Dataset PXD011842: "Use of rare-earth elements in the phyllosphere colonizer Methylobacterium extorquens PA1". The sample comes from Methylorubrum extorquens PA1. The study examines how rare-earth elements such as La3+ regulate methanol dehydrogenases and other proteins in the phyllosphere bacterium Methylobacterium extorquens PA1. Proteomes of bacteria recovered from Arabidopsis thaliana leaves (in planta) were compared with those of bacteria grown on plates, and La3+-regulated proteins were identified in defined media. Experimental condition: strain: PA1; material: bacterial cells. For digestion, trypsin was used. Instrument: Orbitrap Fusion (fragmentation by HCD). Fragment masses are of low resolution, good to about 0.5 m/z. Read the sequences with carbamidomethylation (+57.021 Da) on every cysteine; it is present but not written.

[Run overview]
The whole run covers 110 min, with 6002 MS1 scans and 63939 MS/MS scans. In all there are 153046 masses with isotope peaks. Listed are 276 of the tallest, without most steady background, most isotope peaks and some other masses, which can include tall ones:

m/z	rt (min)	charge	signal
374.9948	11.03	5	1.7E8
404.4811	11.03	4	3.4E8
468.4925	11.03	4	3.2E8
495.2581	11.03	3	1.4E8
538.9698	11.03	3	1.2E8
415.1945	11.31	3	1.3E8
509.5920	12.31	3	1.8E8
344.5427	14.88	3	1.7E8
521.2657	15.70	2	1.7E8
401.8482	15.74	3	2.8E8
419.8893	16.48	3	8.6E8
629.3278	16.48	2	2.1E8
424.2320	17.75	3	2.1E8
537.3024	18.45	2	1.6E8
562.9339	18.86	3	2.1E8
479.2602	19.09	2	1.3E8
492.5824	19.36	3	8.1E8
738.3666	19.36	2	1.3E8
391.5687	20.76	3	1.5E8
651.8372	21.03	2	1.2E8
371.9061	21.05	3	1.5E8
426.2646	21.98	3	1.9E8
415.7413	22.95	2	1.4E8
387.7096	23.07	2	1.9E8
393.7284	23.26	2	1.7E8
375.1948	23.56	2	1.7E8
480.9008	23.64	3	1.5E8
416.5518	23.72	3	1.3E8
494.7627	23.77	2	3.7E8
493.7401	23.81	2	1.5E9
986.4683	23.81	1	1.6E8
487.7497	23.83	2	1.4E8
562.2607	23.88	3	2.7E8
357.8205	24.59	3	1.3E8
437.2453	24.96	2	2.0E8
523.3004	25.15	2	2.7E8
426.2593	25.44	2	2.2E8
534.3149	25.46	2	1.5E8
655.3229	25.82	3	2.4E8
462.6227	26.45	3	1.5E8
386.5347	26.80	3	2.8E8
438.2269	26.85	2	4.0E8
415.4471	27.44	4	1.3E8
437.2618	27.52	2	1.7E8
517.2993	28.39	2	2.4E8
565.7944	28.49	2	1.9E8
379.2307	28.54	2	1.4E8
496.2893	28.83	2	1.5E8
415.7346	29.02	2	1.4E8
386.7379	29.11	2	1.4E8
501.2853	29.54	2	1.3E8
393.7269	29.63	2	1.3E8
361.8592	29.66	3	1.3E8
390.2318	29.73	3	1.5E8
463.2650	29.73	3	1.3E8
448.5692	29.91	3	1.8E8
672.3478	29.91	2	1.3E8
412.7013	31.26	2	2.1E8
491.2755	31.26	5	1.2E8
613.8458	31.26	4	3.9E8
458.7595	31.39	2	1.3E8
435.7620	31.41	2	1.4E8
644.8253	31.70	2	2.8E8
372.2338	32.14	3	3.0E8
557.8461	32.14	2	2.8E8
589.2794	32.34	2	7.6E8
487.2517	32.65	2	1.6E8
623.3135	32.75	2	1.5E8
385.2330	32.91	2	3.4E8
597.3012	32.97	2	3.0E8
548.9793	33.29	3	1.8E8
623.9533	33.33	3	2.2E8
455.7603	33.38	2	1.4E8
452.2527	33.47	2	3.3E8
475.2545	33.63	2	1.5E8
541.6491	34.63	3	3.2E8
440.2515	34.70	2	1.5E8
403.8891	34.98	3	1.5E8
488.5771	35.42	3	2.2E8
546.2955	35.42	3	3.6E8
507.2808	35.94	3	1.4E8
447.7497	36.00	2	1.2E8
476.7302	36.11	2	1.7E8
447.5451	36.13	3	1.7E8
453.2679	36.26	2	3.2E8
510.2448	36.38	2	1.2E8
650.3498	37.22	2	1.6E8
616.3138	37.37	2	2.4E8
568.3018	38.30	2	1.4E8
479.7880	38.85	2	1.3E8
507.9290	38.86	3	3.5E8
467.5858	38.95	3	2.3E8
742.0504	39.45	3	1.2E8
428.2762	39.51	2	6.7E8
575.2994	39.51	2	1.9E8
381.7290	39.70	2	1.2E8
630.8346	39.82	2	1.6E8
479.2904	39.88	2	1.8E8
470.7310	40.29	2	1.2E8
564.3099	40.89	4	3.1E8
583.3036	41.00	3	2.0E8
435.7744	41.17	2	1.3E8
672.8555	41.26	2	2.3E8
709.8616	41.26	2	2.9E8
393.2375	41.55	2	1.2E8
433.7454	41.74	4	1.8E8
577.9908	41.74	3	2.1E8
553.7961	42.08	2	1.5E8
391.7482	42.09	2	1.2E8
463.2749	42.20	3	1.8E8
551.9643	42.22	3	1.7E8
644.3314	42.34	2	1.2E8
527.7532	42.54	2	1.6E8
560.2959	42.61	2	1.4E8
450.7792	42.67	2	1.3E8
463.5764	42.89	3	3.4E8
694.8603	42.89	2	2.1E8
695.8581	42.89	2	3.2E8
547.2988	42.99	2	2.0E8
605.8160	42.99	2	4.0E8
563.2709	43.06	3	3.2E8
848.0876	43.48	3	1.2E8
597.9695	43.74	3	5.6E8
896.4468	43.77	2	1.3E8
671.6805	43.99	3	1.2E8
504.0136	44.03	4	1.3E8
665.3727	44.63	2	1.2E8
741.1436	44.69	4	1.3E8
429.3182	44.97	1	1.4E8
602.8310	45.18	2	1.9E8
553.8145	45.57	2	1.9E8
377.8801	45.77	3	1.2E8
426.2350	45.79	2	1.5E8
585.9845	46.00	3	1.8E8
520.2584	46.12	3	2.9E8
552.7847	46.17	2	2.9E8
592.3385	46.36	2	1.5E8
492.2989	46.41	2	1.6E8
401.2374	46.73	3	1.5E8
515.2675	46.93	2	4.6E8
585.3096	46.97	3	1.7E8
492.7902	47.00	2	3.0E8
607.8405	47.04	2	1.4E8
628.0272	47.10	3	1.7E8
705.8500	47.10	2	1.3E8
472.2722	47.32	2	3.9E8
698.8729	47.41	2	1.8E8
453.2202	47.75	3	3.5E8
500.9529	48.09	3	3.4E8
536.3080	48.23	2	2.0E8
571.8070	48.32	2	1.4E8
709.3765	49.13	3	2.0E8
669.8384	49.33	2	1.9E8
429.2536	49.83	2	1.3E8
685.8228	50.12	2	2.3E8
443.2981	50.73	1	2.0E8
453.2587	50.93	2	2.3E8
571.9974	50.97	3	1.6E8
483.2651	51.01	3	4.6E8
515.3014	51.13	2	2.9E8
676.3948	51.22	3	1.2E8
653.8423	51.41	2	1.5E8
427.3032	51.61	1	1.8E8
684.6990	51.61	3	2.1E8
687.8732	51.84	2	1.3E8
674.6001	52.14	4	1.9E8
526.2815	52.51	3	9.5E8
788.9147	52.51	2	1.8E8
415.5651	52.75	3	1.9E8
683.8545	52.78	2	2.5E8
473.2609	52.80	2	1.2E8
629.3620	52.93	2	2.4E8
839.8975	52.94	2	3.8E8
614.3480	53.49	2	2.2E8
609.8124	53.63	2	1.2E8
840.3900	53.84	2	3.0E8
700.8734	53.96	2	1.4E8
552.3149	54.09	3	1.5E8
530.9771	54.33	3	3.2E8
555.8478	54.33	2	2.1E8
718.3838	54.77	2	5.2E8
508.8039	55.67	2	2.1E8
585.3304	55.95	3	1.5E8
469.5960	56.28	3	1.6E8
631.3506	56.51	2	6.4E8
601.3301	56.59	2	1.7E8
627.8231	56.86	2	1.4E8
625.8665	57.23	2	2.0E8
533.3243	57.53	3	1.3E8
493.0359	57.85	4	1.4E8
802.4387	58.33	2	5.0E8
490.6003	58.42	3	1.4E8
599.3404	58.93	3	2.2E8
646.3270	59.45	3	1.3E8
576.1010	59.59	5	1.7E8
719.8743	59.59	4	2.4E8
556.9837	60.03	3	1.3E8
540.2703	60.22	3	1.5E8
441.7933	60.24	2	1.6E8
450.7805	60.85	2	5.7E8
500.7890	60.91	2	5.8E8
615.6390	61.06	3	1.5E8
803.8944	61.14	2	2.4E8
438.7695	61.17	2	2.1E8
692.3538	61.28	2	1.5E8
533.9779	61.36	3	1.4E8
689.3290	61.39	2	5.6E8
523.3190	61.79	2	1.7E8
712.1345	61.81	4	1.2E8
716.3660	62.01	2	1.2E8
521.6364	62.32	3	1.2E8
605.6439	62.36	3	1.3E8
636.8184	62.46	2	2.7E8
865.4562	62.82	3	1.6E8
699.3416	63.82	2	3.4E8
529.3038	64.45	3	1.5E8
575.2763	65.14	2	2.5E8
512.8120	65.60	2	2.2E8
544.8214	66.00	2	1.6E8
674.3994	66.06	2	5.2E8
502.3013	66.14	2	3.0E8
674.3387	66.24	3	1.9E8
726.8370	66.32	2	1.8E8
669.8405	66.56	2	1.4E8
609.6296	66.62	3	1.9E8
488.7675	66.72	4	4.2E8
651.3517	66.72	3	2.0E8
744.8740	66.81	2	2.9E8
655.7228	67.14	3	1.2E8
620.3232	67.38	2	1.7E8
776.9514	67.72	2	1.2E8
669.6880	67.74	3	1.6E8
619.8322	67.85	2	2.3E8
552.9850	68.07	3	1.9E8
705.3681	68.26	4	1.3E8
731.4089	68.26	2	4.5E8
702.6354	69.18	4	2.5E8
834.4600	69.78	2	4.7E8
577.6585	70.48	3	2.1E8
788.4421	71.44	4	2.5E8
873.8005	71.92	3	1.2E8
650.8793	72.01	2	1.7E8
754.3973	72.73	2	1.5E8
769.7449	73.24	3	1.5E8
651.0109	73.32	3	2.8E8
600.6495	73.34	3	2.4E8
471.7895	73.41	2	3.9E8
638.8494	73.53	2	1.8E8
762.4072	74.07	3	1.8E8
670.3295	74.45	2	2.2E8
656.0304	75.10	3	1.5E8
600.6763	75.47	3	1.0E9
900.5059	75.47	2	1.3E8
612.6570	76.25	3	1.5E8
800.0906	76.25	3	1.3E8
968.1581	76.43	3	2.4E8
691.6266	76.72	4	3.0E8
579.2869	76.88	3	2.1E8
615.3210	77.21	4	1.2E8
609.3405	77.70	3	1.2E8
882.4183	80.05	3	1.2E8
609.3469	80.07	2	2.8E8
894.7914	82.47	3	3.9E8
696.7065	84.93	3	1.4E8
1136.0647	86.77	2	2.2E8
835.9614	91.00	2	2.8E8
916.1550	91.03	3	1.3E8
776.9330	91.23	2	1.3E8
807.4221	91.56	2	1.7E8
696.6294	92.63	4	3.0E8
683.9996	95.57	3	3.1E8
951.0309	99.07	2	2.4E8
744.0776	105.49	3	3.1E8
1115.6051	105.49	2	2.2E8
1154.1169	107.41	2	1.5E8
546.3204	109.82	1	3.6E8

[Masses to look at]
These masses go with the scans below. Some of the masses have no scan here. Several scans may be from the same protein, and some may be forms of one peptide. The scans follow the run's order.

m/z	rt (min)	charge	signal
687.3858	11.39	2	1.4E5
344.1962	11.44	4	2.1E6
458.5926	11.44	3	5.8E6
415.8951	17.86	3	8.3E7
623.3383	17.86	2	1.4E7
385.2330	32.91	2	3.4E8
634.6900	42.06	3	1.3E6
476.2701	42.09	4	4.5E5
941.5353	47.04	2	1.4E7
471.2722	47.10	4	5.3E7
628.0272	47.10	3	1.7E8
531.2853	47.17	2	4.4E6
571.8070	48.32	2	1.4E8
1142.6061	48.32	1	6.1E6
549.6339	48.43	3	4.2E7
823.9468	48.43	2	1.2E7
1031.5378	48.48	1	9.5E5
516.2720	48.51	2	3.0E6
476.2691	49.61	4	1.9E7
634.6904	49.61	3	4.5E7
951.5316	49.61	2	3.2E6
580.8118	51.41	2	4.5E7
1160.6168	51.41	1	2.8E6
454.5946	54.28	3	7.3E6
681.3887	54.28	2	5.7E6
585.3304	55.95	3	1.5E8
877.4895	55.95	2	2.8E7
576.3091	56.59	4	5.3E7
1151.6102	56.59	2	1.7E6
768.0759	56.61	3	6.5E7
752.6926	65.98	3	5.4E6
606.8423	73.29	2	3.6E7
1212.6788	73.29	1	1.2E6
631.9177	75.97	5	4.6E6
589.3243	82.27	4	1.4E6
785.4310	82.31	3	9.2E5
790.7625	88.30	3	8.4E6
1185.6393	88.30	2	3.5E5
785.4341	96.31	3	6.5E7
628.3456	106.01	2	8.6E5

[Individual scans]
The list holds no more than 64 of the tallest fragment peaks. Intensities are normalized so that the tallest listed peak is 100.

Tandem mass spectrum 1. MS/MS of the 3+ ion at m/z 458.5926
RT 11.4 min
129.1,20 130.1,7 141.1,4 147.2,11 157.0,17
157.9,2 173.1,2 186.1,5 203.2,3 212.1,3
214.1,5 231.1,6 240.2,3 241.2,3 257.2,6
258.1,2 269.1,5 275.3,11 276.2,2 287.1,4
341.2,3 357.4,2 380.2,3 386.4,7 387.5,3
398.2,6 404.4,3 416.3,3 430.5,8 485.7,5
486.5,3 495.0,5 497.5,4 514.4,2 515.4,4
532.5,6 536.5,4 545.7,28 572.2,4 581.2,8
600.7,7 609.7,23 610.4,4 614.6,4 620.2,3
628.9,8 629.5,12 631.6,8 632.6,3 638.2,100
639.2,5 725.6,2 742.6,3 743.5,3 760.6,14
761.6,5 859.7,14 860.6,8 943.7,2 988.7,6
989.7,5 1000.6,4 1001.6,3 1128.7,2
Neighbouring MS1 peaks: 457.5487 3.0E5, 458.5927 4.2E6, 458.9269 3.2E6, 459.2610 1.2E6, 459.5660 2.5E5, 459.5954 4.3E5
Identified fragments: 147.2 [y1]; 275.3 [y2]; 404.4 [y3]; 532.5 [y4]; 631.6 [y5]; 760.6 [y6]; 859.7 [y7]; 430.5 [y7²⁺]; 988.7 [y8]; 495.0 [y8²⁺]; 545.7 [y9²⁺]; 581.2 [y10²⁺]; 609.7 [y11²⁺]; 638.2 [y12²⁺]; 157.0 [b2]; 214.1 [b3]; 628.9 [y12-H2O²⁺]; 129.1 [a2 or y1-H2O]; 632.6 [y5 isotope]; 761.6 [y6 isotope]; 860.6 [y7 isotope]
Rank 1: VGGATEVEVKEKK - 99%
From: Chaperonin GroEL (groEL, A0A1S1NYT7, Methylorubrum extorquens)

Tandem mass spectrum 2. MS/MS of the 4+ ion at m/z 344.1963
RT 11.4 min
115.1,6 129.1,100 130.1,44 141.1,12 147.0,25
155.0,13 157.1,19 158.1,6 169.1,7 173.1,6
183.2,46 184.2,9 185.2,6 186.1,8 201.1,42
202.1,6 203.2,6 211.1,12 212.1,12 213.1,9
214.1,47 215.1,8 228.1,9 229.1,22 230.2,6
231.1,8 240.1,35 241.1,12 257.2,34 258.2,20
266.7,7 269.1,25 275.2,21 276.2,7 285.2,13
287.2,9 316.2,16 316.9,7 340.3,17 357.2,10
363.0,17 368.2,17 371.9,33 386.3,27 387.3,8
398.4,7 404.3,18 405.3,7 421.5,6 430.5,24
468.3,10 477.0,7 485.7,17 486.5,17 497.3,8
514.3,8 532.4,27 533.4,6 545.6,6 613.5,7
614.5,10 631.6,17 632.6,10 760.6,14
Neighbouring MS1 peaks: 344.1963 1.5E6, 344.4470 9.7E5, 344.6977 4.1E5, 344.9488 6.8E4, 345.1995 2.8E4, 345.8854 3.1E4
The same neutral mass as scan 1, in a different charge state and at about the same time. Recurring here: that scan's y1, y2, y3, y4, y5, y6, y7²⁺ and y9²⁺.
Identified fragments: 147.0 [y1]; 275.2 [y2]; 404.3 [y3]; 532.4 [y4]; 266.7 [y4²⁺]; 631.6 [y5]; 760.6 [y6]; 430.5 [y7²⁺]; 545.6 [y9²⁺]; 157.1 [b2]; 214.1 [b3]; 285.2 [b4]; 386.3 [b5]; 514.3 [y4-H2O]; 613.5 [y5-H2O]; 368.2 [b5-H2O]; 497.3 [b6-H2O]; 186.1 [a3]; 129.1 [a2 or y1-H2O]; 257.2 [y2-H2O or a4]; 371.9 [y6-H2O²⁺ or b8²⁺]; 485.7 [b10²⁺ or y8-H2O²⁺]; 533.4 [y4 isotope]
Rank 1: VGGATEVEVKEKK - 99%
From: Chaperonin GroEL (groEL, A0A1S1NYT7, Methylorubrum extorquens)

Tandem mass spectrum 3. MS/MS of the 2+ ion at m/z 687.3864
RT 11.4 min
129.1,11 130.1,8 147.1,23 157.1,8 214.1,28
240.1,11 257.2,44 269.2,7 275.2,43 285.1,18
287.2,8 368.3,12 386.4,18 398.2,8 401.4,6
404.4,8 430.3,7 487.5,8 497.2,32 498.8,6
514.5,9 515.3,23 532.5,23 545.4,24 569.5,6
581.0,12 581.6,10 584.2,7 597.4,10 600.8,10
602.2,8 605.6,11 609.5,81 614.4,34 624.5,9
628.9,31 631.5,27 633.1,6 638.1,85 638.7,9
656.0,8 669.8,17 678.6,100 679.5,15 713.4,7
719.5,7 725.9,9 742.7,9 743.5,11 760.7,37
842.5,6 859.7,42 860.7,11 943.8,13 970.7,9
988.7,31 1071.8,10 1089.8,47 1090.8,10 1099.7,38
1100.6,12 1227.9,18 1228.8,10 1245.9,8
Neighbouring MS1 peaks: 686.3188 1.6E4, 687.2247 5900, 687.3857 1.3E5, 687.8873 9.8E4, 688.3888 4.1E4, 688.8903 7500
The same neutral mass as scan 2, in a different charge state and at about the same time. Recurring here: scan 2's y1, y2, y3, y4, y5, y6, y7²⁺ and y9²⁺.
Identified fragments: 147.1 [y1]; 275.2 [y2]; 404.4 [y3]; 532.5 [y4]; 631.5 [y5]; 760.7 [y6]; 859.7 [y7]; 430.3 [y7²⁺]; 988.7 [y8]; 1089.8 [y9]; 545.4 [y9²⁺]; 581.0 [y10²⁺]; 609.5 [y11²⁺]; 638.1 [y12²⁺]; 157.1 [b2]; 214.1 [b3]; 285.1 [b4]; 386.4 [b5]; 515.3 [b6]; 614.4 [b7]; 743.5 [b8]; 970.7 [b10]; 1099.7 [b11]; 1227.9 [b12]; 514.5 [y4-H2O]; 368.3 [b5-H2O]; 129.1 [a2 or y1-H2O]; 257.2 [y2-H2O or a4]; 1071.8 [y9-H2O or a11]; 678.6 [precursor-H2O²⁺]; 860.7 [y7 isotope]; 1090.8 [y9 isotope]; 1100.6 [b11 isotope]; 1228.8 [b12 isotope]
Rank 1: VGGATEVEVKEKK - 99%
From: Chaperonin GroEL (groEL, A0A1S1NYT7, Methylorubrum extorquens)

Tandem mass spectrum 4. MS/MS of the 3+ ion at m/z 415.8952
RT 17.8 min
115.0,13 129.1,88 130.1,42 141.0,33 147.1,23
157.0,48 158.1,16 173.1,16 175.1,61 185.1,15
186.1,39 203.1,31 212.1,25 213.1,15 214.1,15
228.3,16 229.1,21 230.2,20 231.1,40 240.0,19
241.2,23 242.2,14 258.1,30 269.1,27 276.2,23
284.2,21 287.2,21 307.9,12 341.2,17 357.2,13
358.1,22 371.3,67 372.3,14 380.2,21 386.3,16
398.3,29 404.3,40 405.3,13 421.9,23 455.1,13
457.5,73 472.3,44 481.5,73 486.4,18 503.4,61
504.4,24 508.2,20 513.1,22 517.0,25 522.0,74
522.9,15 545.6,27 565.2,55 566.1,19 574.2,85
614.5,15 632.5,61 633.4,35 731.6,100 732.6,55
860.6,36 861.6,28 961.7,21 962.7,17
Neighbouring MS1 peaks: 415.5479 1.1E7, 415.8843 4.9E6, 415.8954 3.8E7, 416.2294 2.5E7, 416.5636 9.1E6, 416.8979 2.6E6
Relative to scan 1, this peptide measures about 128.09 Da lighter. Shared peaks include scan 1's y1. Shifted by that mass: that scan's y3 to 276.2 (y2 here), y4 to 404.3 (y3 here), y5 to 503.4 (y4 here), y6 to 632.5 (y5 here), y7 to 731.6 (y6 here).
Identified fragments: 147.1 [y1]; 276.2 [y2]; 404.3 [y3]; 503.4 [y4]; 632.5 [y5]; 731.6 [y6]; 860.6 [y7]; 961.7 [y8]; 481.5 [y8²⁺]; 517.0 [y9²⁺]; 545.6 [y10²⁺]; 574.2 [y11²⁺]; 386.3 [b5]; 258.1 [b6²⁺]; 307.9 [b7²⁺]; 186.1 [a3]; 129.1 [a2 or y1-H2O]; 421.9 [b9²⁺ or y7-H2O²⁺]; 614.5 [b7 or y5-H2O]; 405.3 [y3 isotope]; 504.4 [y4 isotope]; 732.6 [y6 isotope]
Rank 1: VGGATEVEVKEK - 99%
From: Chaperonin GroEL (groEL, A0A1S1NYT7, Methylorubrum extorquens)

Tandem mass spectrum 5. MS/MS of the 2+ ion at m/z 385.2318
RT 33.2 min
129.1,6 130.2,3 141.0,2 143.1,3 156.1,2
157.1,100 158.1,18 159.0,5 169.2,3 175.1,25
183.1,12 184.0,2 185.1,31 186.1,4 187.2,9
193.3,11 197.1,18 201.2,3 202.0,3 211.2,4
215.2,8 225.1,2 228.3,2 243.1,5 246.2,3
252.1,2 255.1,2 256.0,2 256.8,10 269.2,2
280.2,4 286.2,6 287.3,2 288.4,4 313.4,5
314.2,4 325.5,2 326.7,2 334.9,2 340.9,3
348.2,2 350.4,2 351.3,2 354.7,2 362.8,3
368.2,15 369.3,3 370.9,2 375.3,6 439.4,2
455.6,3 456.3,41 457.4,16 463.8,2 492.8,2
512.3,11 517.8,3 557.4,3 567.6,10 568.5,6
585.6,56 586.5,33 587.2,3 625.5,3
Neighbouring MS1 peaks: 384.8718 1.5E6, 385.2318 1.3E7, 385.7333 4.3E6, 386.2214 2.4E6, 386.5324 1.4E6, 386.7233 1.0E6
Identified fragments: 175.1 [y1]; 456.3 [y4]; 585.6 [y5]; 185.1 [b2]; 314.2 [b3]; 368.2 [y3-NH3]; 286.2 [a3]; 157.1 [a2 or y1-H2O]; 369.3 [y3-NH3 isotope]; 457.4 [y4 isotope]
Rank 1: ALEAPIR - 30%
From: Chaperonin GroEL (groEL, A0A1S1NYT7, Methylorubrum extorquens), if the peptide is right

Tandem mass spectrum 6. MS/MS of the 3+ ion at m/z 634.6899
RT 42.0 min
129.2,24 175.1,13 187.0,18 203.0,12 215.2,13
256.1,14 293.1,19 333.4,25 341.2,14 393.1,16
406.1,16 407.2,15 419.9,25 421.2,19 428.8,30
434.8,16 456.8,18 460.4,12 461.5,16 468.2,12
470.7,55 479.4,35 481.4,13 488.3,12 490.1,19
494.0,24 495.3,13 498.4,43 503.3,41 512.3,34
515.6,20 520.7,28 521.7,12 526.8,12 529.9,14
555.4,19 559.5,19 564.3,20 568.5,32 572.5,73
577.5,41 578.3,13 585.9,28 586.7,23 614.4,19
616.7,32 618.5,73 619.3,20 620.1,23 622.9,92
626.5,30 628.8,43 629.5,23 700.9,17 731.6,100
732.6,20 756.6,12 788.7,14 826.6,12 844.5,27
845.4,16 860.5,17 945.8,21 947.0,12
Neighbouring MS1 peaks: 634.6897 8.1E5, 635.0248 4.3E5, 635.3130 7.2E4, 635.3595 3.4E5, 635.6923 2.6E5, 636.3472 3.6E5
Identified fragments: 333.4 [y3]; 503.3 [y5]; 618.5 [y6]; 731.6 [y7]; 844.5 [y8]; 945.8 [y9]; 512.3 [y14³⁺]; 498.4 [b4]; 626.5 [b5]; 428.8 [b7²⁺]; 479.4 [b8²⁺]; 529.9 [b9²⁺]; 481.4 [b4-NH3]; 577.5 [b10-H2O²⁺]; 628.8 [precursor-H2O³⁺]; 732.6 [y7 isotope]; 845.4 [y8 isotope]
Rank 1: VRIEKETTTIIDGLGEK - 99%
From: Chaperonin GroEL (groEL, A0A1S1NYT7, Methylorubrum extorquens)

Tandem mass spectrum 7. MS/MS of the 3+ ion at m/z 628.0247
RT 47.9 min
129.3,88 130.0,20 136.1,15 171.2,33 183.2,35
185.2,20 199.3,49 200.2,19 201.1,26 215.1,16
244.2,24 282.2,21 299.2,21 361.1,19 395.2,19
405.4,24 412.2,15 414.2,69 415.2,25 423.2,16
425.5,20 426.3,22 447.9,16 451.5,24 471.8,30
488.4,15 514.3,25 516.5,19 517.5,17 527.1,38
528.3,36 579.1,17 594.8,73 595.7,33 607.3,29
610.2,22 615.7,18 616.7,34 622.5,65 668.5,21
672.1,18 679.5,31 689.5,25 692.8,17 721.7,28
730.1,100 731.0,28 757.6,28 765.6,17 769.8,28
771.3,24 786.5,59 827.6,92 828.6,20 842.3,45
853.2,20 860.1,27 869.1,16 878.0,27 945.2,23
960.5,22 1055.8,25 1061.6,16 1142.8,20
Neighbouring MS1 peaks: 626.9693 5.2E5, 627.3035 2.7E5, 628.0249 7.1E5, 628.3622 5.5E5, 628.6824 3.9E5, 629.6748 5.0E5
Identified fragments: 516.5 [y5]; 615.7 [y6]; 1142.8 [y11]; 692.8 [y13²⁺]; 842.3 [y16²⁺]; 878.0 [y17²⁺]; 471.8 [b9²⁺]; 129.3 [y1-H2O]; 183.2 [b2-NH3]; 282.2 [b3-NH3]; 299.2 [b3 or y3-H2O]; 414.2 [b8²⁺ or y8²⁺]; 827.6 [y8 or b8]; 1055.8 [b10 or y10]; 622.5 [precursor-H2O³⁺]
Rank 1: KAVAELKSDIPDVQAGIK - 99%
From: Chaperonin GroEL (groEL, A0A1S1NYT7, Methylorubrum extorquens)

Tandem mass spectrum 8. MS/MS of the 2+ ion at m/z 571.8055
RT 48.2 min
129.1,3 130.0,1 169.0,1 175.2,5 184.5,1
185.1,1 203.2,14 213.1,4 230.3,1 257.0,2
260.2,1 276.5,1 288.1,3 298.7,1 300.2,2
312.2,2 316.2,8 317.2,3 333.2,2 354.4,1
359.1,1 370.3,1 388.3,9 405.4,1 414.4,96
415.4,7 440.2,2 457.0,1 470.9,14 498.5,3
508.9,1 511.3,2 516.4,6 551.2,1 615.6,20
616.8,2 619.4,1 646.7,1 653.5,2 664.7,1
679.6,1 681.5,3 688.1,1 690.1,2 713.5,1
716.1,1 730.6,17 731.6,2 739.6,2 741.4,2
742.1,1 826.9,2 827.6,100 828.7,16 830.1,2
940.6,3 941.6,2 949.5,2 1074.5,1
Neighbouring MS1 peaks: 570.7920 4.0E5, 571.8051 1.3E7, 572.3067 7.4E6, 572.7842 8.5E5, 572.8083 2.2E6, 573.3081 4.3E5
Identified fragments: 317.2 [y3]; 388.3 [y4]; 516.4 [y5]; 615.6 [y6]; 730.6 [y7]; 827.6 [y8]; 414.4 [y8²⁺]; 940.6 [y9]; 470.9 [y9²⁺]; 203.2 [b2]; 316.2 [b3]; 129.1 [y1-H2O]; 175.2 [a2]; 288.1 [a3]; 731.6 [y7 isotope]; 828.7 [y8 isotope]; 941.6 [y9 isotope]
Rank 1: SDIPDVQAGIK - 99%
From: Chaperonin GroEL (groEL, A0A1S1NYT7, Methylorubrum extorquens)

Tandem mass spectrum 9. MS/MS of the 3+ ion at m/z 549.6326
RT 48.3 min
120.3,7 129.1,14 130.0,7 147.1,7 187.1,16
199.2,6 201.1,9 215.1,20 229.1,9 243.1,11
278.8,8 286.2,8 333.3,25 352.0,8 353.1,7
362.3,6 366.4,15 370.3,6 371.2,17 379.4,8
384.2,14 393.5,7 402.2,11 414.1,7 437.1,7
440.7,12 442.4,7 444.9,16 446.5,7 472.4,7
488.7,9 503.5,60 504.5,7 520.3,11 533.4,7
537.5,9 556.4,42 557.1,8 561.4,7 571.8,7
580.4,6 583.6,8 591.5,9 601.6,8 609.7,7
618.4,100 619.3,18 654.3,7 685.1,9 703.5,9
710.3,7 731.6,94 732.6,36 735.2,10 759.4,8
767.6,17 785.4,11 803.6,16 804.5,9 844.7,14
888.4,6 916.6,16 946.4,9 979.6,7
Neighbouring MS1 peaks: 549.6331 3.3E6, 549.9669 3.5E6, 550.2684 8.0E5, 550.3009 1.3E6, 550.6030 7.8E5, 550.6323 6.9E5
Against scan 6, this peptide measures about 255.17 Da lighter. The peaks in common include that scan's y3, y5, y6, y7 and y8. Moved by the same mass, divided by the ion's charge: scan 6's b4 to 243.1 (b2 here), b5 to 371.2 (b3 here), b8²⁺ to 352.0 (b6²⁺ here), b9²⁺ to 402.2 (b7²⁺ here).
Identified fragments: 147.1 [y1]; 333.3 [y3]; 446.5 [y4]; 503.5 [y5]; 618.4 [y6]; 731.6 [y7]; 366.4 [y7²⁺]; 844.7 [y8]; 767.6 [y14²⁺]; 243.1 [b2]; 371.2 [b3]; 352.0 [b6²⁺]; 803.6 [b7]; 402.2 [b7²⁺]; 916.6 [b8]; 785.4 [b7-H2O]; 393.5 [b7-H2O²⁺]; 472.4 [a4]; 504.5 [y5 isotope]; 619.3 [y6 isotope]; 732.6 [y7 isotope]; 804.5 [b7 isotope]
Rank 1: IEKETTTIIDGLGEK - 99%
From: Chaperonin GroEL (groEL, A0A1S1NYT7, Methylorubrum extorquens)

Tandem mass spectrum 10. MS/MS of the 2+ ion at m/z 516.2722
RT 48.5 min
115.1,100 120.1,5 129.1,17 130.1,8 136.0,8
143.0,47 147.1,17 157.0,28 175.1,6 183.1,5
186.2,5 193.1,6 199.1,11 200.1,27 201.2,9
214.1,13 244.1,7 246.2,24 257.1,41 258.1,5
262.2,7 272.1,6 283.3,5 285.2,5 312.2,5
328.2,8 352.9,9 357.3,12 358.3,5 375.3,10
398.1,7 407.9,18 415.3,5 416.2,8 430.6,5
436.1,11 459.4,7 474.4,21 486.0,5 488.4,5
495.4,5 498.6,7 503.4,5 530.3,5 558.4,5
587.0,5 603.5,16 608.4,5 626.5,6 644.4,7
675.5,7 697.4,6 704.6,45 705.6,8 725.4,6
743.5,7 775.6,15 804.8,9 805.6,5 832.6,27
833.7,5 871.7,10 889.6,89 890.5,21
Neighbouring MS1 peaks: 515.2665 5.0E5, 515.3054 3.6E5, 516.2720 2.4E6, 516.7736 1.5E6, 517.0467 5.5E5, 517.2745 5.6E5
Identified fragments: 147.1 [y1]; 246.2 [y2]; 375.3 [y3]; 474.4 [y4]; 603.5 [y5]; 704.6 [y6]; 352.9 [y6²⁺]; 775.6 [y7]; 832.6 [y8]; 889.6 [y9]; 143.0 [b1]; 200.1 [b2]; 257.1 [b3]; 328.2 [b4]; 558.4 [b6]; 129.1 [y1-H2O]; 357.3 [y3-H2O]; 115.1 [a1]; 530.3 [a6]; 705.6 [y6 isotope]; 833.7 [y8 isotope]; 890.5 [y9 isotope]
Rank 1: (carb)-VGGATEVEVK - 85%
From: Chaperonin GroEL (groEL, A0A1S1NYT7, Methylorubrum extorquens)

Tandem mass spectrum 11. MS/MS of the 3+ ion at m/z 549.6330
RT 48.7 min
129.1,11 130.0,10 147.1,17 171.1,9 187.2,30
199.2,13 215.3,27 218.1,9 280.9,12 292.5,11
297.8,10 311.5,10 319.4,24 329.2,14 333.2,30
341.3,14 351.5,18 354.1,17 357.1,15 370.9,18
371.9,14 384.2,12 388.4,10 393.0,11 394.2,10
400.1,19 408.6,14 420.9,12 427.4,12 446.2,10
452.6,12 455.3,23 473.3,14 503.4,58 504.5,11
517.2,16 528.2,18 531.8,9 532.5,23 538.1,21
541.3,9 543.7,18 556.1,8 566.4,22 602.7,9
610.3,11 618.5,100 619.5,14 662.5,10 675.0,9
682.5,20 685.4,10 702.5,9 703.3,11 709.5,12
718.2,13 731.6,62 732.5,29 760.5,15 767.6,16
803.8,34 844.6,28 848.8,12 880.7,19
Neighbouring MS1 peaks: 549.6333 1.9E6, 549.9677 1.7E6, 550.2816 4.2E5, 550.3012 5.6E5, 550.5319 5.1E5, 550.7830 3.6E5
Same precursor as scan 9 and at about the same time. Recurring here: that scan's y1, y3, y4, y5, y6, y7, y8 and y14²⁺.
Identified fragments: 147.1 [y1]; 333.2 [y3]; 446.2 [y4]; 503.4 [y5]; 618.5 [y6]; 731.6 [y7]; 844.6 [y8]; 473.3 [y9²⁺]; 703.3 [y13²⁺]; 767.6 [y14²⁺]; 702.5 [b6]; 803.8 [b7]; 685.4 [b6-NH3]; 215.3 [a2]; 504.5 [y5 isotope]; 619.5 [y6 isotope]; 732.5 [y7 isotope]
Rank 1: IEKETTTIIDGLGEK - 99%
From: Chaperonin GroEL (groEL, A0A1S1NYT7, Methylorubrum extorquens)

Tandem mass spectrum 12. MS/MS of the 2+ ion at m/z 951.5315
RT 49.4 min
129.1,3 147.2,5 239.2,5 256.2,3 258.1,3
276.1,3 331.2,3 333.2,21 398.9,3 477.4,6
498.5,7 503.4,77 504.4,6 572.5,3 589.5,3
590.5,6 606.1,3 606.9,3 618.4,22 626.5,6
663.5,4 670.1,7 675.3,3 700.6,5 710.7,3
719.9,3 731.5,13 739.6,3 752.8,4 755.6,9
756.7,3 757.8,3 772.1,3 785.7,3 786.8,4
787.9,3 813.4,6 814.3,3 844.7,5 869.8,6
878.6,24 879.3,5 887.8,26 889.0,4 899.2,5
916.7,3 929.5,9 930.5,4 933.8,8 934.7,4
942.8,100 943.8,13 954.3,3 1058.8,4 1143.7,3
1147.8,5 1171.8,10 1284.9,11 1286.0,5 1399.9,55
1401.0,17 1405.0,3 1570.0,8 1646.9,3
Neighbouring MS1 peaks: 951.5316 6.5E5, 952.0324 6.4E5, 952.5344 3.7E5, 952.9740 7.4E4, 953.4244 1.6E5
Same neutral mass as scan 6, at another charge, but 7 min later. Recurring here: that scan's b4, b5, y3, y5, y6, y7 and y8.
Identified fragments: 147.2 [y1]; 333.2 [y3]; 503.4 [y5]; 618.4 [y6]; 731.5 [y7]; 844.7 [y8]; 1147.8 [y11]; 1405.0 [y13]; 1646.9 [y15]; 256.2 [b2]; 498.5 [b4]; 626.5 [b5]; 755.6 [b6]; 1058.8 [b9]; 1171.8 [b10]; 1284.9 [b11]; 1399.9 [b12]; 1570.0 [b14]; 878.6 [b16²⁺]; 239.2 [b2-NH3]; 942.8 [precursor-H2O²⁺]; 504.4 [y5 isotope]; 756.7 [b6 isotope]; 1286.0 [b11 isotope]; 1401.0 [b12 isotope]
Rank 1: VRIEKETTTIIDGLGEK - 99%
From: Chaperonin GroEL (groEL, A0A1S1NYT7, Methylorubrum extorquens)

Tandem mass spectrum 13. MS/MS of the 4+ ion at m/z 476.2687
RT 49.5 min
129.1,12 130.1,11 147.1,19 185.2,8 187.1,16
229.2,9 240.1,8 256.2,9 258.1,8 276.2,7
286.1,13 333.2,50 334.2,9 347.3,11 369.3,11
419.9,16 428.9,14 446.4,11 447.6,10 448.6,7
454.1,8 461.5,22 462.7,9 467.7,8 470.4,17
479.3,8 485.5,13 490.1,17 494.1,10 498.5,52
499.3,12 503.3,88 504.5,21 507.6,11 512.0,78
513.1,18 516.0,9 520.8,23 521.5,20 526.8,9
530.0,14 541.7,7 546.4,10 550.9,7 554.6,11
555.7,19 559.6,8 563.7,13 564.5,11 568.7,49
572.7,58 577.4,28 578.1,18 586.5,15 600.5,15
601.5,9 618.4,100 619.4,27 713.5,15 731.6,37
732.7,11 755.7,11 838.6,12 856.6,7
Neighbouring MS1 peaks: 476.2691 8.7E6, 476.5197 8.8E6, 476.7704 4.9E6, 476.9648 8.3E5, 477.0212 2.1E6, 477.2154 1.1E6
The same neutral mass as scan 6, at another charge, but 7 min later. Recurring here: scan 6's b4, b8²⁺, b9²⁺, y3, y5, y6, y7 and y14³⁺.
Identified fragments: 147.1 [y1]; 276.2 [y2]; 333.2 [y3]; 446.4 [y4]; 503.3 [y5]; 618.4 [y6]; 731.6 [y7]; 512.0 [y14³⁺]; 256.2 [b2]; 369.3 [b3]; 185.2 [b3²⁺]; 498.5 [b4]; 755.7 [b6]; 856.6 [b7]; 479.3 [b8²⁺]; 530.0 [b9²⁺]; 586.5 [b10²⁺]; 713.5 [y7-H2O]; 838.6 [b7-H2O]; 470.4 [b8-H2O²⁺ or a4]; 499.3 [b4 isotope]; 619.4 [y6 isotope]; 732.7 [y7 isotope]
Rank 1: VRIEKETTTIIDGLGEK - 99%
From: Chaperonin GroEL (groEL, A0A1S1NYT7, Methylorubrum extorquens)

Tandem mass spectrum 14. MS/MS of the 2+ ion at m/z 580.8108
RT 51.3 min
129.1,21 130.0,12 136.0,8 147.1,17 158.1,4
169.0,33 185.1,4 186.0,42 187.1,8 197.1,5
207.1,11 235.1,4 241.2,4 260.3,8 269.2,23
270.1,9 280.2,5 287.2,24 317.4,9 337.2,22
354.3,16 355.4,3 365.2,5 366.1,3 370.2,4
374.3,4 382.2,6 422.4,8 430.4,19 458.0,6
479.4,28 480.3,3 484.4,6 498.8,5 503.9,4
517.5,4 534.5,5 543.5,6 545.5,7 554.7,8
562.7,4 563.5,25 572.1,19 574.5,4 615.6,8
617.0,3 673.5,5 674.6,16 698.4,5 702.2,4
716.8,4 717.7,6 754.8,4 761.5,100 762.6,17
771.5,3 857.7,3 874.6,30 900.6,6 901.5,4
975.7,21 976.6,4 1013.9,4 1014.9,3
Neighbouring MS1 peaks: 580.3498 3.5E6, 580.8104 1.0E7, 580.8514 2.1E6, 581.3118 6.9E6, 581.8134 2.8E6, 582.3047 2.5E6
Identified fragments: 147.1 [y1]; 260.3 [y2]; 317.4 [y3]; 430.4 [y4]; 545.5 [y5]; 674.6 [y6]; 761.5 [y7]; 874.6 [y8]; 975.7 [y9]; 186.0 [b2]; 287.2 [b3]; 129.1 [y1-H2O]; 479.4 [y9-H2O²⁺]; 169.0 [b2-NH3]; 269.2 [b3-H2O]; 382.2 [b4-H2O]; 158.1 [a2]; 572.1 [precursor-H2O²⁺]; 762.6 [y7 isotope]; 976.6 [y9 isotope]
Rank 1: GQTISEDLGIK - 99%
From: Chaperonin GroEL (groEL, A0A1S1NYT7, Methylorubrum extorquens)

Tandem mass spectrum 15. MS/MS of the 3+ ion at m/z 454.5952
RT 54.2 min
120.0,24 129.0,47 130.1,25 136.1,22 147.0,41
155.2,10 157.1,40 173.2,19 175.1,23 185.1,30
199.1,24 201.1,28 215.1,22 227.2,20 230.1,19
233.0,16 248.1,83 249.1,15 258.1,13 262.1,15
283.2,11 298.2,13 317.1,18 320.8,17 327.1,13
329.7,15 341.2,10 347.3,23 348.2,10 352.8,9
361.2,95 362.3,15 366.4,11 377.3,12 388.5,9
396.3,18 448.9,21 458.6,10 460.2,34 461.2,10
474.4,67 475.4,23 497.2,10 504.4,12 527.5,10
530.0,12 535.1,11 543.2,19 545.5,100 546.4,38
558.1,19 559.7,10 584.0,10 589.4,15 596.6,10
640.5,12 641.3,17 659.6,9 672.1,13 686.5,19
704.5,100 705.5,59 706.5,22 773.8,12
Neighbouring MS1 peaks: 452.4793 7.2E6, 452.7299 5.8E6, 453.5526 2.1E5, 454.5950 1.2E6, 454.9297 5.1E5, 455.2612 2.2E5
Identified fragments: 147.0 [y1]; 248.1 [y2]; 361.2 [y3]; 474.4 [y4]; 545.5 [y5]; 329.7 [y6²⁺]; 347.3 [b3]; 460.2 [b4]; 589.4 [b5]; 704.5 [b6]; 352.8 [b6²⁺]; 558.1 [b10²⁺]; 129.0 [y1-H2O]; 448.9 [precursor-H2O³⁺]; 362.3 [y3 isotope]; 461.2 [b4 isotope]; 475.4 [y4 isotope]; 546.4 [y5 isotope]; 705.5 [b6 isotope]
Rank 1: KAM(ox)LEDIAILTK - 99%
From: Chaperonin GroEL (groEL, A0A1S1NYT7, Methylorubrum extorquens)

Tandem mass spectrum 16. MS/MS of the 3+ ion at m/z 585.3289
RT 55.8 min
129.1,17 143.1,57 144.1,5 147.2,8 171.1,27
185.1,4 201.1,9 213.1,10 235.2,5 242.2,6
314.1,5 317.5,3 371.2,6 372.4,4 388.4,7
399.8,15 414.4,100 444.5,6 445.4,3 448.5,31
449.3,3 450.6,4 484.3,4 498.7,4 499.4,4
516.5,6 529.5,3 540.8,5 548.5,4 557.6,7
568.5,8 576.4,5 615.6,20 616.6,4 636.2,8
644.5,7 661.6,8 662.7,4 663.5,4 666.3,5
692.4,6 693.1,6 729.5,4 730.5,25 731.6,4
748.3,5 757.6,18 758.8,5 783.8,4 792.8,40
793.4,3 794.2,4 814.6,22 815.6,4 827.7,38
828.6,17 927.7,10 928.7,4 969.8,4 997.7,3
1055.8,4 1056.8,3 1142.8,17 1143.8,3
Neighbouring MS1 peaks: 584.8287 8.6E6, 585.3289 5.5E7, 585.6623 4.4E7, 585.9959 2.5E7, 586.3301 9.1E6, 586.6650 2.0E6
Against scan 7, the neutral mass is about 128.09 Da lighter. The peaks in common include scan 7's y5, y6, y11 and y13²⁺.
Identified fragments: 147.2 [y1]; 317.5 [y3]; 388.4 [y4]; 516.5 [y5]; 615.6 [y6]; 730.5 [y7]; 827.7 [y8]; 414.4 [y8²⁺]; 1055.8 [y10]; 1142.8 [y11]; 636.2 [y12²⁺]; 692.4 [y13²⁺]; 792.8 [y15²⁺]; 171.1 [b2]; 371.2 [b4]; 484.3 [b5]; 814.6 [b8]; 927.7 [b9]; 129.1 [y1-H2O]; 143.1 [a2]; 616.6 [y6 isotope]; 731.6 [y7 isotope]; 815.6 [b8 isotope]; 828.6 [y8 isotope]; 928.7 [b9 isotope]; 1143.8 [y11 isotope]
Rank 1: AVAELKSDIPDVQAGIK - 99%
From: Chaperonin GroEL (groEL, A0A1S1NYT7, Methylorubrum extorquens)

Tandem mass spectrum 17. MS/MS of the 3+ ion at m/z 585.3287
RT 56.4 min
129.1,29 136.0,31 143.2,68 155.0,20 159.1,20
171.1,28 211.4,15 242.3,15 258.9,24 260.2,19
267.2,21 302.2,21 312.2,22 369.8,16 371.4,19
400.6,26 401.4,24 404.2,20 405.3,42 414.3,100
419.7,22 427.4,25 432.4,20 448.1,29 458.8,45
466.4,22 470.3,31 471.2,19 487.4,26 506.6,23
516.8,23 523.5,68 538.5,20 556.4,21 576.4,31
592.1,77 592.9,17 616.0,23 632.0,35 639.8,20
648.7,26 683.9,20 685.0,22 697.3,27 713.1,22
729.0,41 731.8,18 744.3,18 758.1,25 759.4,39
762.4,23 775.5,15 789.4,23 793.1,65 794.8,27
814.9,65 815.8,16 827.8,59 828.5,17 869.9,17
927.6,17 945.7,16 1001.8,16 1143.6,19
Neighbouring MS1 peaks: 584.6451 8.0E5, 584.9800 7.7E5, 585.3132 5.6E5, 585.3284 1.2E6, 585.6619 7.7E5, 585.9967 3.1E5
The same precursor as scan 16. Shared peaks include that scan's b4, b8, b9, y5, y8 and y8²⁺.
Identified fragments: 516.8 [y5]; 258.9 [y5²⁺]; 827.8 [y8]; 414.3 [y8²⁺]; 371.4 [b4]; 814.9 [b8]; 927.6 [b9]; 466.4 [b5-H2O]; 242.3 [b3 or y2-H2O]; 815.8 [b8 isotope]
Rank 1: AVAELKSDIPDVQAGIK - 99%
From: Chaperonin GroEL (groEL, A0A1S1NYT7, Methylorubrum extorquens)

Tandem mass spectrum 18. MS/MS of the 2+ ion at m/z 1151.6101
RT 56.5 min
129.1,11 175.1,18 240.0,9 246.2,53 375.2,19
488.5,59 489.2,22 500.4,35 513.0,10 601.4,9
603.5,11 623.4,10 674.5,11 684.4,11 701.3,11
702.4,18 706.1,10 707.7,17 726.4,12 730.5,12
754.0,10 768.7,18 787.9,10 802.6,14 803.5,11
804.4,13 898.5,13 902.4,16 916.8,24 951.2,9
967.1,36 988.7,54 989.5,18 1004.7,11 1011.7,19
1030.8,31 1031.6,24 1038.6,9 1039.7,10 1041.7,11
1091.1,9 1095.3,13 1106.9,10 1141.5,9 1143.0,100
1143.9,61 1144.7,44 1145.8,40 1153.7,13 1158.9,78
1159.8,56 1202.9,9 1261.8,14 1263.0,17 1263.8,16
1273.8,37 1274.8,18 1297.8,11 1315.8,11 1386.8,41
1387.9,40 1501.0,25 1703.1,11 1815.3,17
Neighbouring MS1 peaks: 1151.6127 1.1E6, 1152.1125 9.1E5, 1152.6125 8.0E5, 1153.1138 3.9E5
Relative to scan 11, the neutral mass is about 655.33 Da heavier. Shared peaks include scan 11's b6. Shifted by that mass: that scan's y1 to 802.6 (y7 here), y3 to 988.7 (y9 here), y5 to 1158.9 (y11 here), y6 to 1273.8 (y12 here), y7 to 1386.8 (y13 here).
Identified fragments: 175.1 [y1]; 246.2 [y2]; 375.2 [y3]; 488.5 [y4]; 603.5 [y5]; 674.5 [y6]; 802.6 [y7]; 988.7 [y9]; 1158.9 [y11]; 1273.8 [y12]; 1386.8 [y13]; 902.4 [y17²⁺]; 1030.8 [y19²⁺]; 1095.3 [y20²⁺]; 500.4 [b4]; 601.4 [b5]; 702.4 [b6]; 916.8 [b8]; 1501.0 [b14]; 1815.3 [b17]; 684.4 [b6-H2O]; 898.5 [b8-H2O]; 1011.7 [b9-H2O]; 1297.8 [b12-NH3]; 1143.0 [precursor-H2O²⁺]; 989.5 [y9 isotope]; 1159.8 [y11 isotope]; 1274.8 [y12 isotope]; 1387.9 [y13 isotope]
Rank 1: IEKETTTIIDGLGEKADIEAR - 99%
From: Chaperonin GroEL (groEL, A0A1S1NYT7, Methylorubrum extorquens)

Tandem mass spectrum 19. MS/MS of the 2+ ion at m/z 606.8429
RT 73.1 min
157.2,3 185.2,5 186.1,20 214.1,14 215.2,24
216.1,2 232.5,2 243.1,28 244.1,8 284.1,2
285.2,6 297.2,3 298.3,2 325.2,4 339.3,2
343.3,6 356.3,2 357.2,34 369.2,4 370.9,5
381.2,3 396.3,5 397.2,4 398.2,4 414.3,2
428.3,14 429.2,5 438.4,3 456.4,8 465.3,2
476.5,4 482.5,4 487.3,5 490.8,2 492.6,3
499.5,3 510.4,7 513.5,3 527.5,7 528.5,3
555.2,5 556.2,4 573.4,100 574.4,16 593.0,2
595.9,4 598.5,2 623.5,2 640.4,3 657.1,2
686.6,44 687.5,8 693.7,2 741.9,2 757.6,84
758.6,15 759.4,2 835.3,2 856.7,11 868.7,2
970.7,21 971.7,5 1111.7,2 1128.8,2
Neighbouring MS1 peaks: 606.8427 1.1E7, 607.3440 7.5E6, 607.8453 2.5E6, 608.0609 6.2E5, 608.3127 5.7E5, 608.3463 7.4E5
Identified fragments: 476.5 [y4]; 573.4 [y5]; 686.6 [y6]; 757.6 [y7]; 856.7 [y8]; 970.7 [y9]; 243.1 [b2]; 357.2 [b3]; 456.4 [b4]; 527.5 [b5]; 640.4 [b6]; 868.7 [b8]; 157.2 [y1-H2O]; 214.1 [y2-H2O]; 339.3 [b3-H2O]; 438.4 [b4-H2O]; 510.4 [b5-NH3]; 623.5 [b6-NH3]; 428.3 [a4]; 499.5 [a5]; 215.2 [a2 or y2-NH3]; 528.5 [b5 isotope]; 574.4 [y5 isotope]; 687.5 [y6 isotope]; 758.6 [y7 isotope]; 971.7 [y9 isotope]
Rank 1: LENVALPMLGR - 99%
From: Chaperonin GroEL (groEL, A0A1S1NYT7, Methylorubrum extorquens)

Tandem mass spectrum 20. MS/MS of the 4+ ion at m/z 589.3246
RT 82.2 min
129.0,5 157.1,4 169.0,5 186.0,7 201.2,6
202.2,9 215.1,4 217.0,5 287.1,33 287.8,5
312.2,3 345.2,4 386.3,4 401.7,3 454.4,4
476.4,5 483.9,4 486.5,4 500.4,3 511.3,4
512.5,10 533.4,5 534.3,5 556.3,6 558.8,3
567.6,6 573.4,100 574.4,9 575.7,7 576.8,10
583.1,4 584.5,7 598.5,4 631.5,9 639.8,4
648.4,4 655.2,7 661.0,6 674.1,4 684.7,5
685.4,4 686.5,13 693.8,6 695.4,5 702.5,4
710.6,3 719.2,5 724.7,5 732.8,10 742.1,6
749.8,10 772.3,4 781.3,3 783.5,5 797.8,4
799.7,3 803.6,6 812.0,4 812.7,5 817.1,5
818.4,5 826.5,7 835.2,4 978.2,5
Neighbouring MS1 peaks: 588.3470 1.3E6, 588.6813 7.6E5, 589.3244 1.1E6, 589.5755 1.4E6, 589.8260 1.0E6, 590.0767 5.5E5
Relative to scan 19, the neutral mass is about 1141.60 Da heavier. Shared peaks include that scan's y4, y5 and y6.
Identified fragments: 345.2 [y3]; 476.4 [y4]; 573.4 [y5]; 686.5 [y6]; 978.2 [y18²⁺]; 186.0 [b2]; 287.1 [b3]; 749.8 [b14²⁺]; 574.4 [y5 isotope]
Rank 1: GQTISEDLGIKLENVALPMLGR - 90%
From: Chaperonin GroEL (groEL, A0A1S1NYT7, Methylorubrum extorquens)

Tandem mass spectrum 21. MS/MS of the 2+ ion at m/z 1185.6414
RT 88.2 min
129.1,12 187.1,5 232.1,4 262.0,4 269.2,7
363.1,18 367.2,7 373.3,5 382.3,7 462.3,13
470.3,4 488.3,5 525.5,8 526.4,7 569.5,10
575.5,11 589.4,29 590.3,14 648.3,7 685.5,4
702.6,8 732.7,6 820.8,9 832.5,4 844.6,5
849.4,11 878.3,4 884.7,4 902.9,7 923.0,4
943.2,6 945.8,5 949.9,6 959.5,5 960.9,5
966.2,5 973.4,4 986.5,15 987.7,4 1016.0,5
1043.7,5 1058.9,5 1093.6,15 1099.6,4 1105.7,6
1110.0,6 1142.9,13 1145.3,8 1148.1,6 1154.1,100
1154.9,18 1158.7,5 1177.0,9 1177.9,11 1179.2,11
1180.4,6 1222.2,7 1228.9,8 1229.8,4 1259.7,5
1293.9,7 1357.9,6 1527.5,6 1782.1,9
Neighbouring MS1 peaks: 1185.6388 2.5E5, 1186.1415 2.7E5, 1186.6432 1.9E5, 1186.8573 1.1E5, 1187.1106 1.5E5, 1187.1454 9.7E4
Against scan 20, this peptide measures about 16.00 Da heavier. Moved by the same mass, divided by the ion's charge: that scan's y5 to 589.4, y6 to 702.6, y18²⁺ to 986.5.
Identified fragments: 589.4 [y5]; 702.6 [y6]; 1228.9 [y11]; 820.8 [y15²⁺]; 878.3 [y16²⁺]; 986.5 [y18²⁺]; 844.6 [b8]; 1142.9 [b11]; 1782.1 [b17]; 685.5 [y6-NH3]; 269.2 [b3-H2O]; 382.3 [b4-H2O]; 470.3 [b5-NH3]; 1177.0 [precursor-H2O²⁺]; 590.3 [y5 isotope]; 1229.8 [y11 isotope]
Rank 1: GQTISEDLGIKLENVALPM(ox)LGR - 90%
From: Chaperonin GroEL (groEL, A0A1S1NYT7, Methylorubrum extorquens)

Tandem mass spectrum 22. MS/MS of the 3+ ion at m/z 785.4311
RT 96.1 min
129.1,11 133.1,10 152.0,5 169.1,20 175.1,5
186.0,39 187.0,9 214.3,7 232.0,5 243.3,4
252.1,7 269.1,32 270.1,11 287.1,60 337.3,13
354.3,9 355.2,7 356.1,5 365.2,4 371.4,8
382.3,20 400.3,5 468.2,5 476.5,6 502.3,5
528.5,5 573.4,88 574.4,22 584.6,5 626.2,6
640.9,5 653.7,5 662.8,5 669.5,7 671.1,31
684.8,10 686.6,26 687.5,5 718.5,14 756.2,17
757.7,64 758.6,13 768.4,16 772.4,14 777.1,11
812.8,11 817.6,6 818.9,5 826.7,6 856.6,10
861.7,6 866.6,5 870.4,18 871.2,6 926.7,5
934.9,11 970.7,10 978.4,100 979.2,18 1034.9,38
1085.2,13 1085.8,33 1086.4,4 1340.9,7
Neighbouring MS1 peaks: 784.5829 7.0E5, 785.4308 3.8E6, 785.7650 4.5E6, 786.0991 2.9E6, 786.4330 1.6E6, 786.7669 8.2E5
Same neutral mass as scan 20, in a different charge state, but 14 min later. The peaks in common include that scan's b2, b3, y4, y5, y6 and y18²⁺.
Identified fragments: 175.1 [y1]; 476.5 [y4]; 573.4 [y5]; 686.6 [y6]; 757.7 [y7]; 856.6 [y8]; 970.7 [y9]; 1340.9 [y12]; 671.1 [y12²⁺]; 756.2 [y14²⁺]; 812.8 [y15²⁺]; 870.4 [y16²⁺]; 934.9 [y17²⁺]; 978.4 [y18²⁺]; 1034.9 [y19²⁺]; 1085.2 [y20²⁺]; 186.0 [b2]; 287.1 [b3]; 400.3 [b4]; 214.3 [y2-H2O]; 669.5 [y6-NH3]; 169.1 [b2-NH3]; 269.1 [b3-H2O]; 382.3 [b4-H2O]; 574.4 [y5 isotope]; 687.5 [y6 isotope]; 758.6 [y7 isotope]
Rank 1: GQTISEDLGIKLENVALPMLGR - 99%
From: Chaperonin GroEL (groEL, A0A1S1NYT7, Methylorubrum extorquens)

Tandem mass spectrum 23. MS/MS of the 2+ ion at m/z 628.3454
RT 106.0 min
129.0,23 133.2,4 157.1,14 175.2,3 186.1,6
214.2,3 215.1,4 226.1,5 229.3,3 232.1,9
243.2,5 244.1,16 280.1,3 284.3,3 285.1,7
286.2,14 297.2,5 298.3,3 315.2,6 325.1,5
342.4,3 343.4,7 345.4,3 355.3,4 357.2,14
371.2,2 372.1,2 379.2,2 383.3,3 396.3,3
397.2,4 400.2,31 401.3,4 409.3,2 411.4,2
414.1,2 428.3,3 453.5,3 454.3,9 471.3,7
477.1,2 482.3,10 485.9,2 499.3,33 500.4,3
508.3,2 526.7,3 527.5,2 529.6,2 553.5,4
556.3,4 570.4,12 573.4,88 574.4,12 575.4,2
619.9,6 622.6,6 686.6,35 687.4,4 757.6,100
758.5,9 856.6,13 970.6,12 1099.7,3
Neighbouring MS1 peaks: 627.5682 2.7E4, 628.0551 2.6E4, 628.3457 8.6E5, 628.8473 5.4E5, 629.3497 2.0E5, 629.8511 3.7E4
Against scan 19, this peptide measures about 43.01 Da heavier. The peaks in common include that scan's y5, y6, y7, y8 and y9. Shifted by that mass: that scan's b2 to 286.2, b3 to 400.2, b4 to 499.3, b5 to 570.4.
Identified fragments: 175.2 [y1]; 232.1 [y2]; 345.4 [y3]; 573.4 [y5]; 686.6 [y6]; 757.6 [y7]; 856.6 [y8]; 970.6 [y9]; 485.9 [y9²⁺]; 1099.7 [y10]; 157.1 [b1]; 286.2 [b2]; 400.2 [b3]; 499.3 [b4]; 570.4 [b5]; 214.2 [y2-H2O]; 215.1 [y2-NH3]; 556.3 [y5-NH3]; 383.3 [b3-NH3]; 482.3 [b4-NH3]; 553.5 [b5-NH3]; 129.0 [a1]; 471.3 [a4]; 401.3 [b3 isotope]; 500.4 [b4 isotope]; 574.4 [y5 isotope]; 687.4 [y6 isotope]; 758.5 [y7 isotope]
Rank 1: (carb)-LENVALPMLGR - 85%
From: Chaperonin GroEL (groEL, A0A1S1NYT7, Methylorubrum extorquens)

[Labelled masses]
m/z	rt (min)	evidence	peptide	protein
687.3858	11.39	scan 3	VGGATEVEVKEKK	groEL
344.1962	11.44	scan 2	VGGATEVEVKEKK	groEL
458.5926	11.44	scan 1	VGGATEVEVKEKK	groEL
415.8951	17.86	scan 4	VGGATEVEVKEK	groEL
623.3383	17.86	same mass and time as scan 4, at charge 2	VGGATEVEVKEK	groEL
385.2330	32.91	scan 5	ALEAPIR (only a guess)	groEL, if the peptide is right
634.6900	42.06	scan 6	VRIEKETTTIIDGLGEK	groEL
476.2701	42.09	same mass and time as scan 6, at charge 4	VRIEKETTTIIDGLGEK	groEL
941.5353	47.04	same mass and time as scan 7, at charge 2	KAVAELKSDIPDVQAGIK	groEL
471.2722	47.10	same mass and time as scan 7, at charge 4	KAVAELKSDIPDVQAGIK	groEL
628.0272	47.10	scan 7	KAVAELKSDIPDVQAGIK	groEL
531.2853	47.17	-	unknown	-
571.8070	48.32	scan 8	SDIPDVQAGIK	groEL
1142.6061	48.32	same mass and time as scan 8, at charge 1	SDIPDVQAGIK	groEL
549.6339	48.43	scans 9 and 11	IEKETTTIIDGLGEK	groEL
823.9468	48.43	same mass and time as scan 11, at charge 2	IEKETTTIIDGLGEK	groEL
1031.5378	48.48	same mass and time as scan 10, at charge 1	(carb)-VGGATEVEVK	groEL
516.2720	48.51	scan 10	(carb)-VGGATEVEVK	groEL
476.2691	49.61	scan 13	VRIEKETTTIIDGLGEK	groEL
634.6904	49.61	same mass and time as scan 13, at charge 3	VRIEKETTTIIDGLGEK	groEL
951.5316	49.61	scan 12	VRIEKETTTIIDGLGEK	groEL
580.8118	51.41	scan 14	GQTISEDLGIK	groEL
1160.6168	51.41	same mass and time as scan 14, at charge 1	GQTISEDLGIK	groEL
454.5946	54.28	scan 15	KAM(ox)LEDIAILTK	groEL
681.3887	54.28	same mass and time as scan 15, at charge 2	KAM(ox)LEDIAILTK	groEL
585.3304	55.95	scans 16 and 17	AVAELKSDIPDVQAGIK	groEL
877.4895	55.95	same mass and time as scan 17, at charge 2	AVAELKSDIPDVQAGIK	groEL
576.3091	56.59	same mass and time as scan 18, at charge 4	IEKETTTIIDGLGEKADIEAR	groEL
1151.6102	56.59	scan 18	IEKETTTIIDGLGEKADIEAR	groEL
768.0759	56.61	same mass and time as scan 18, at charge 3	IEKETTTIIDGLGEKADIEAR	groEL
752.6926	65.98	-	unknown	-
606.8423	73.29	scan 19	LENVALPMLGR	groEL
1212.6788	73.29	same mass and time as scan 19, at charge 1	LENVALPMLGR	groEL
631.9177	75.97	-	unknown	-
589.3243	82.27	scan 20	GQTISEDLGIKLENVALPMLGR	groEL
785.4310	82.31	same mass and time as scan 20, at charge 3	GQTISEDLGIKLENVALPMLGR	groEL
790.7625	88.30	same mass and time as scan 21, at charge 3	GQTISEDLGIKLENVALPM(ox)LGR	groEL
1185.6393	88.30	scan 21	GQTISEDLGIKLENVALPM(ox)LGR	groEL
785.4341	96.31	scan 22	GQTISEDLGIKLENVALPMLGR	groEL
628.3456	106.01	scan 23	(carb)-LENVALPMLGR	groEL

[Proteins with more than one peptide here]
- Scans 1, 2, 3, 4, 6, 7, 8, 9, 10, 11, 12, 13, 14, 15, 16, 17, 18, 19, 20, 21, 22 and 23: 13 peptides of Chaperonin GroEL (groEL, A0A1S1NYT7, Methylorubrum extorquens). These scans cover residues 286-319, 323-345, 381-393 and 424-441 of its 546 residues. Scan 5 may belong here too.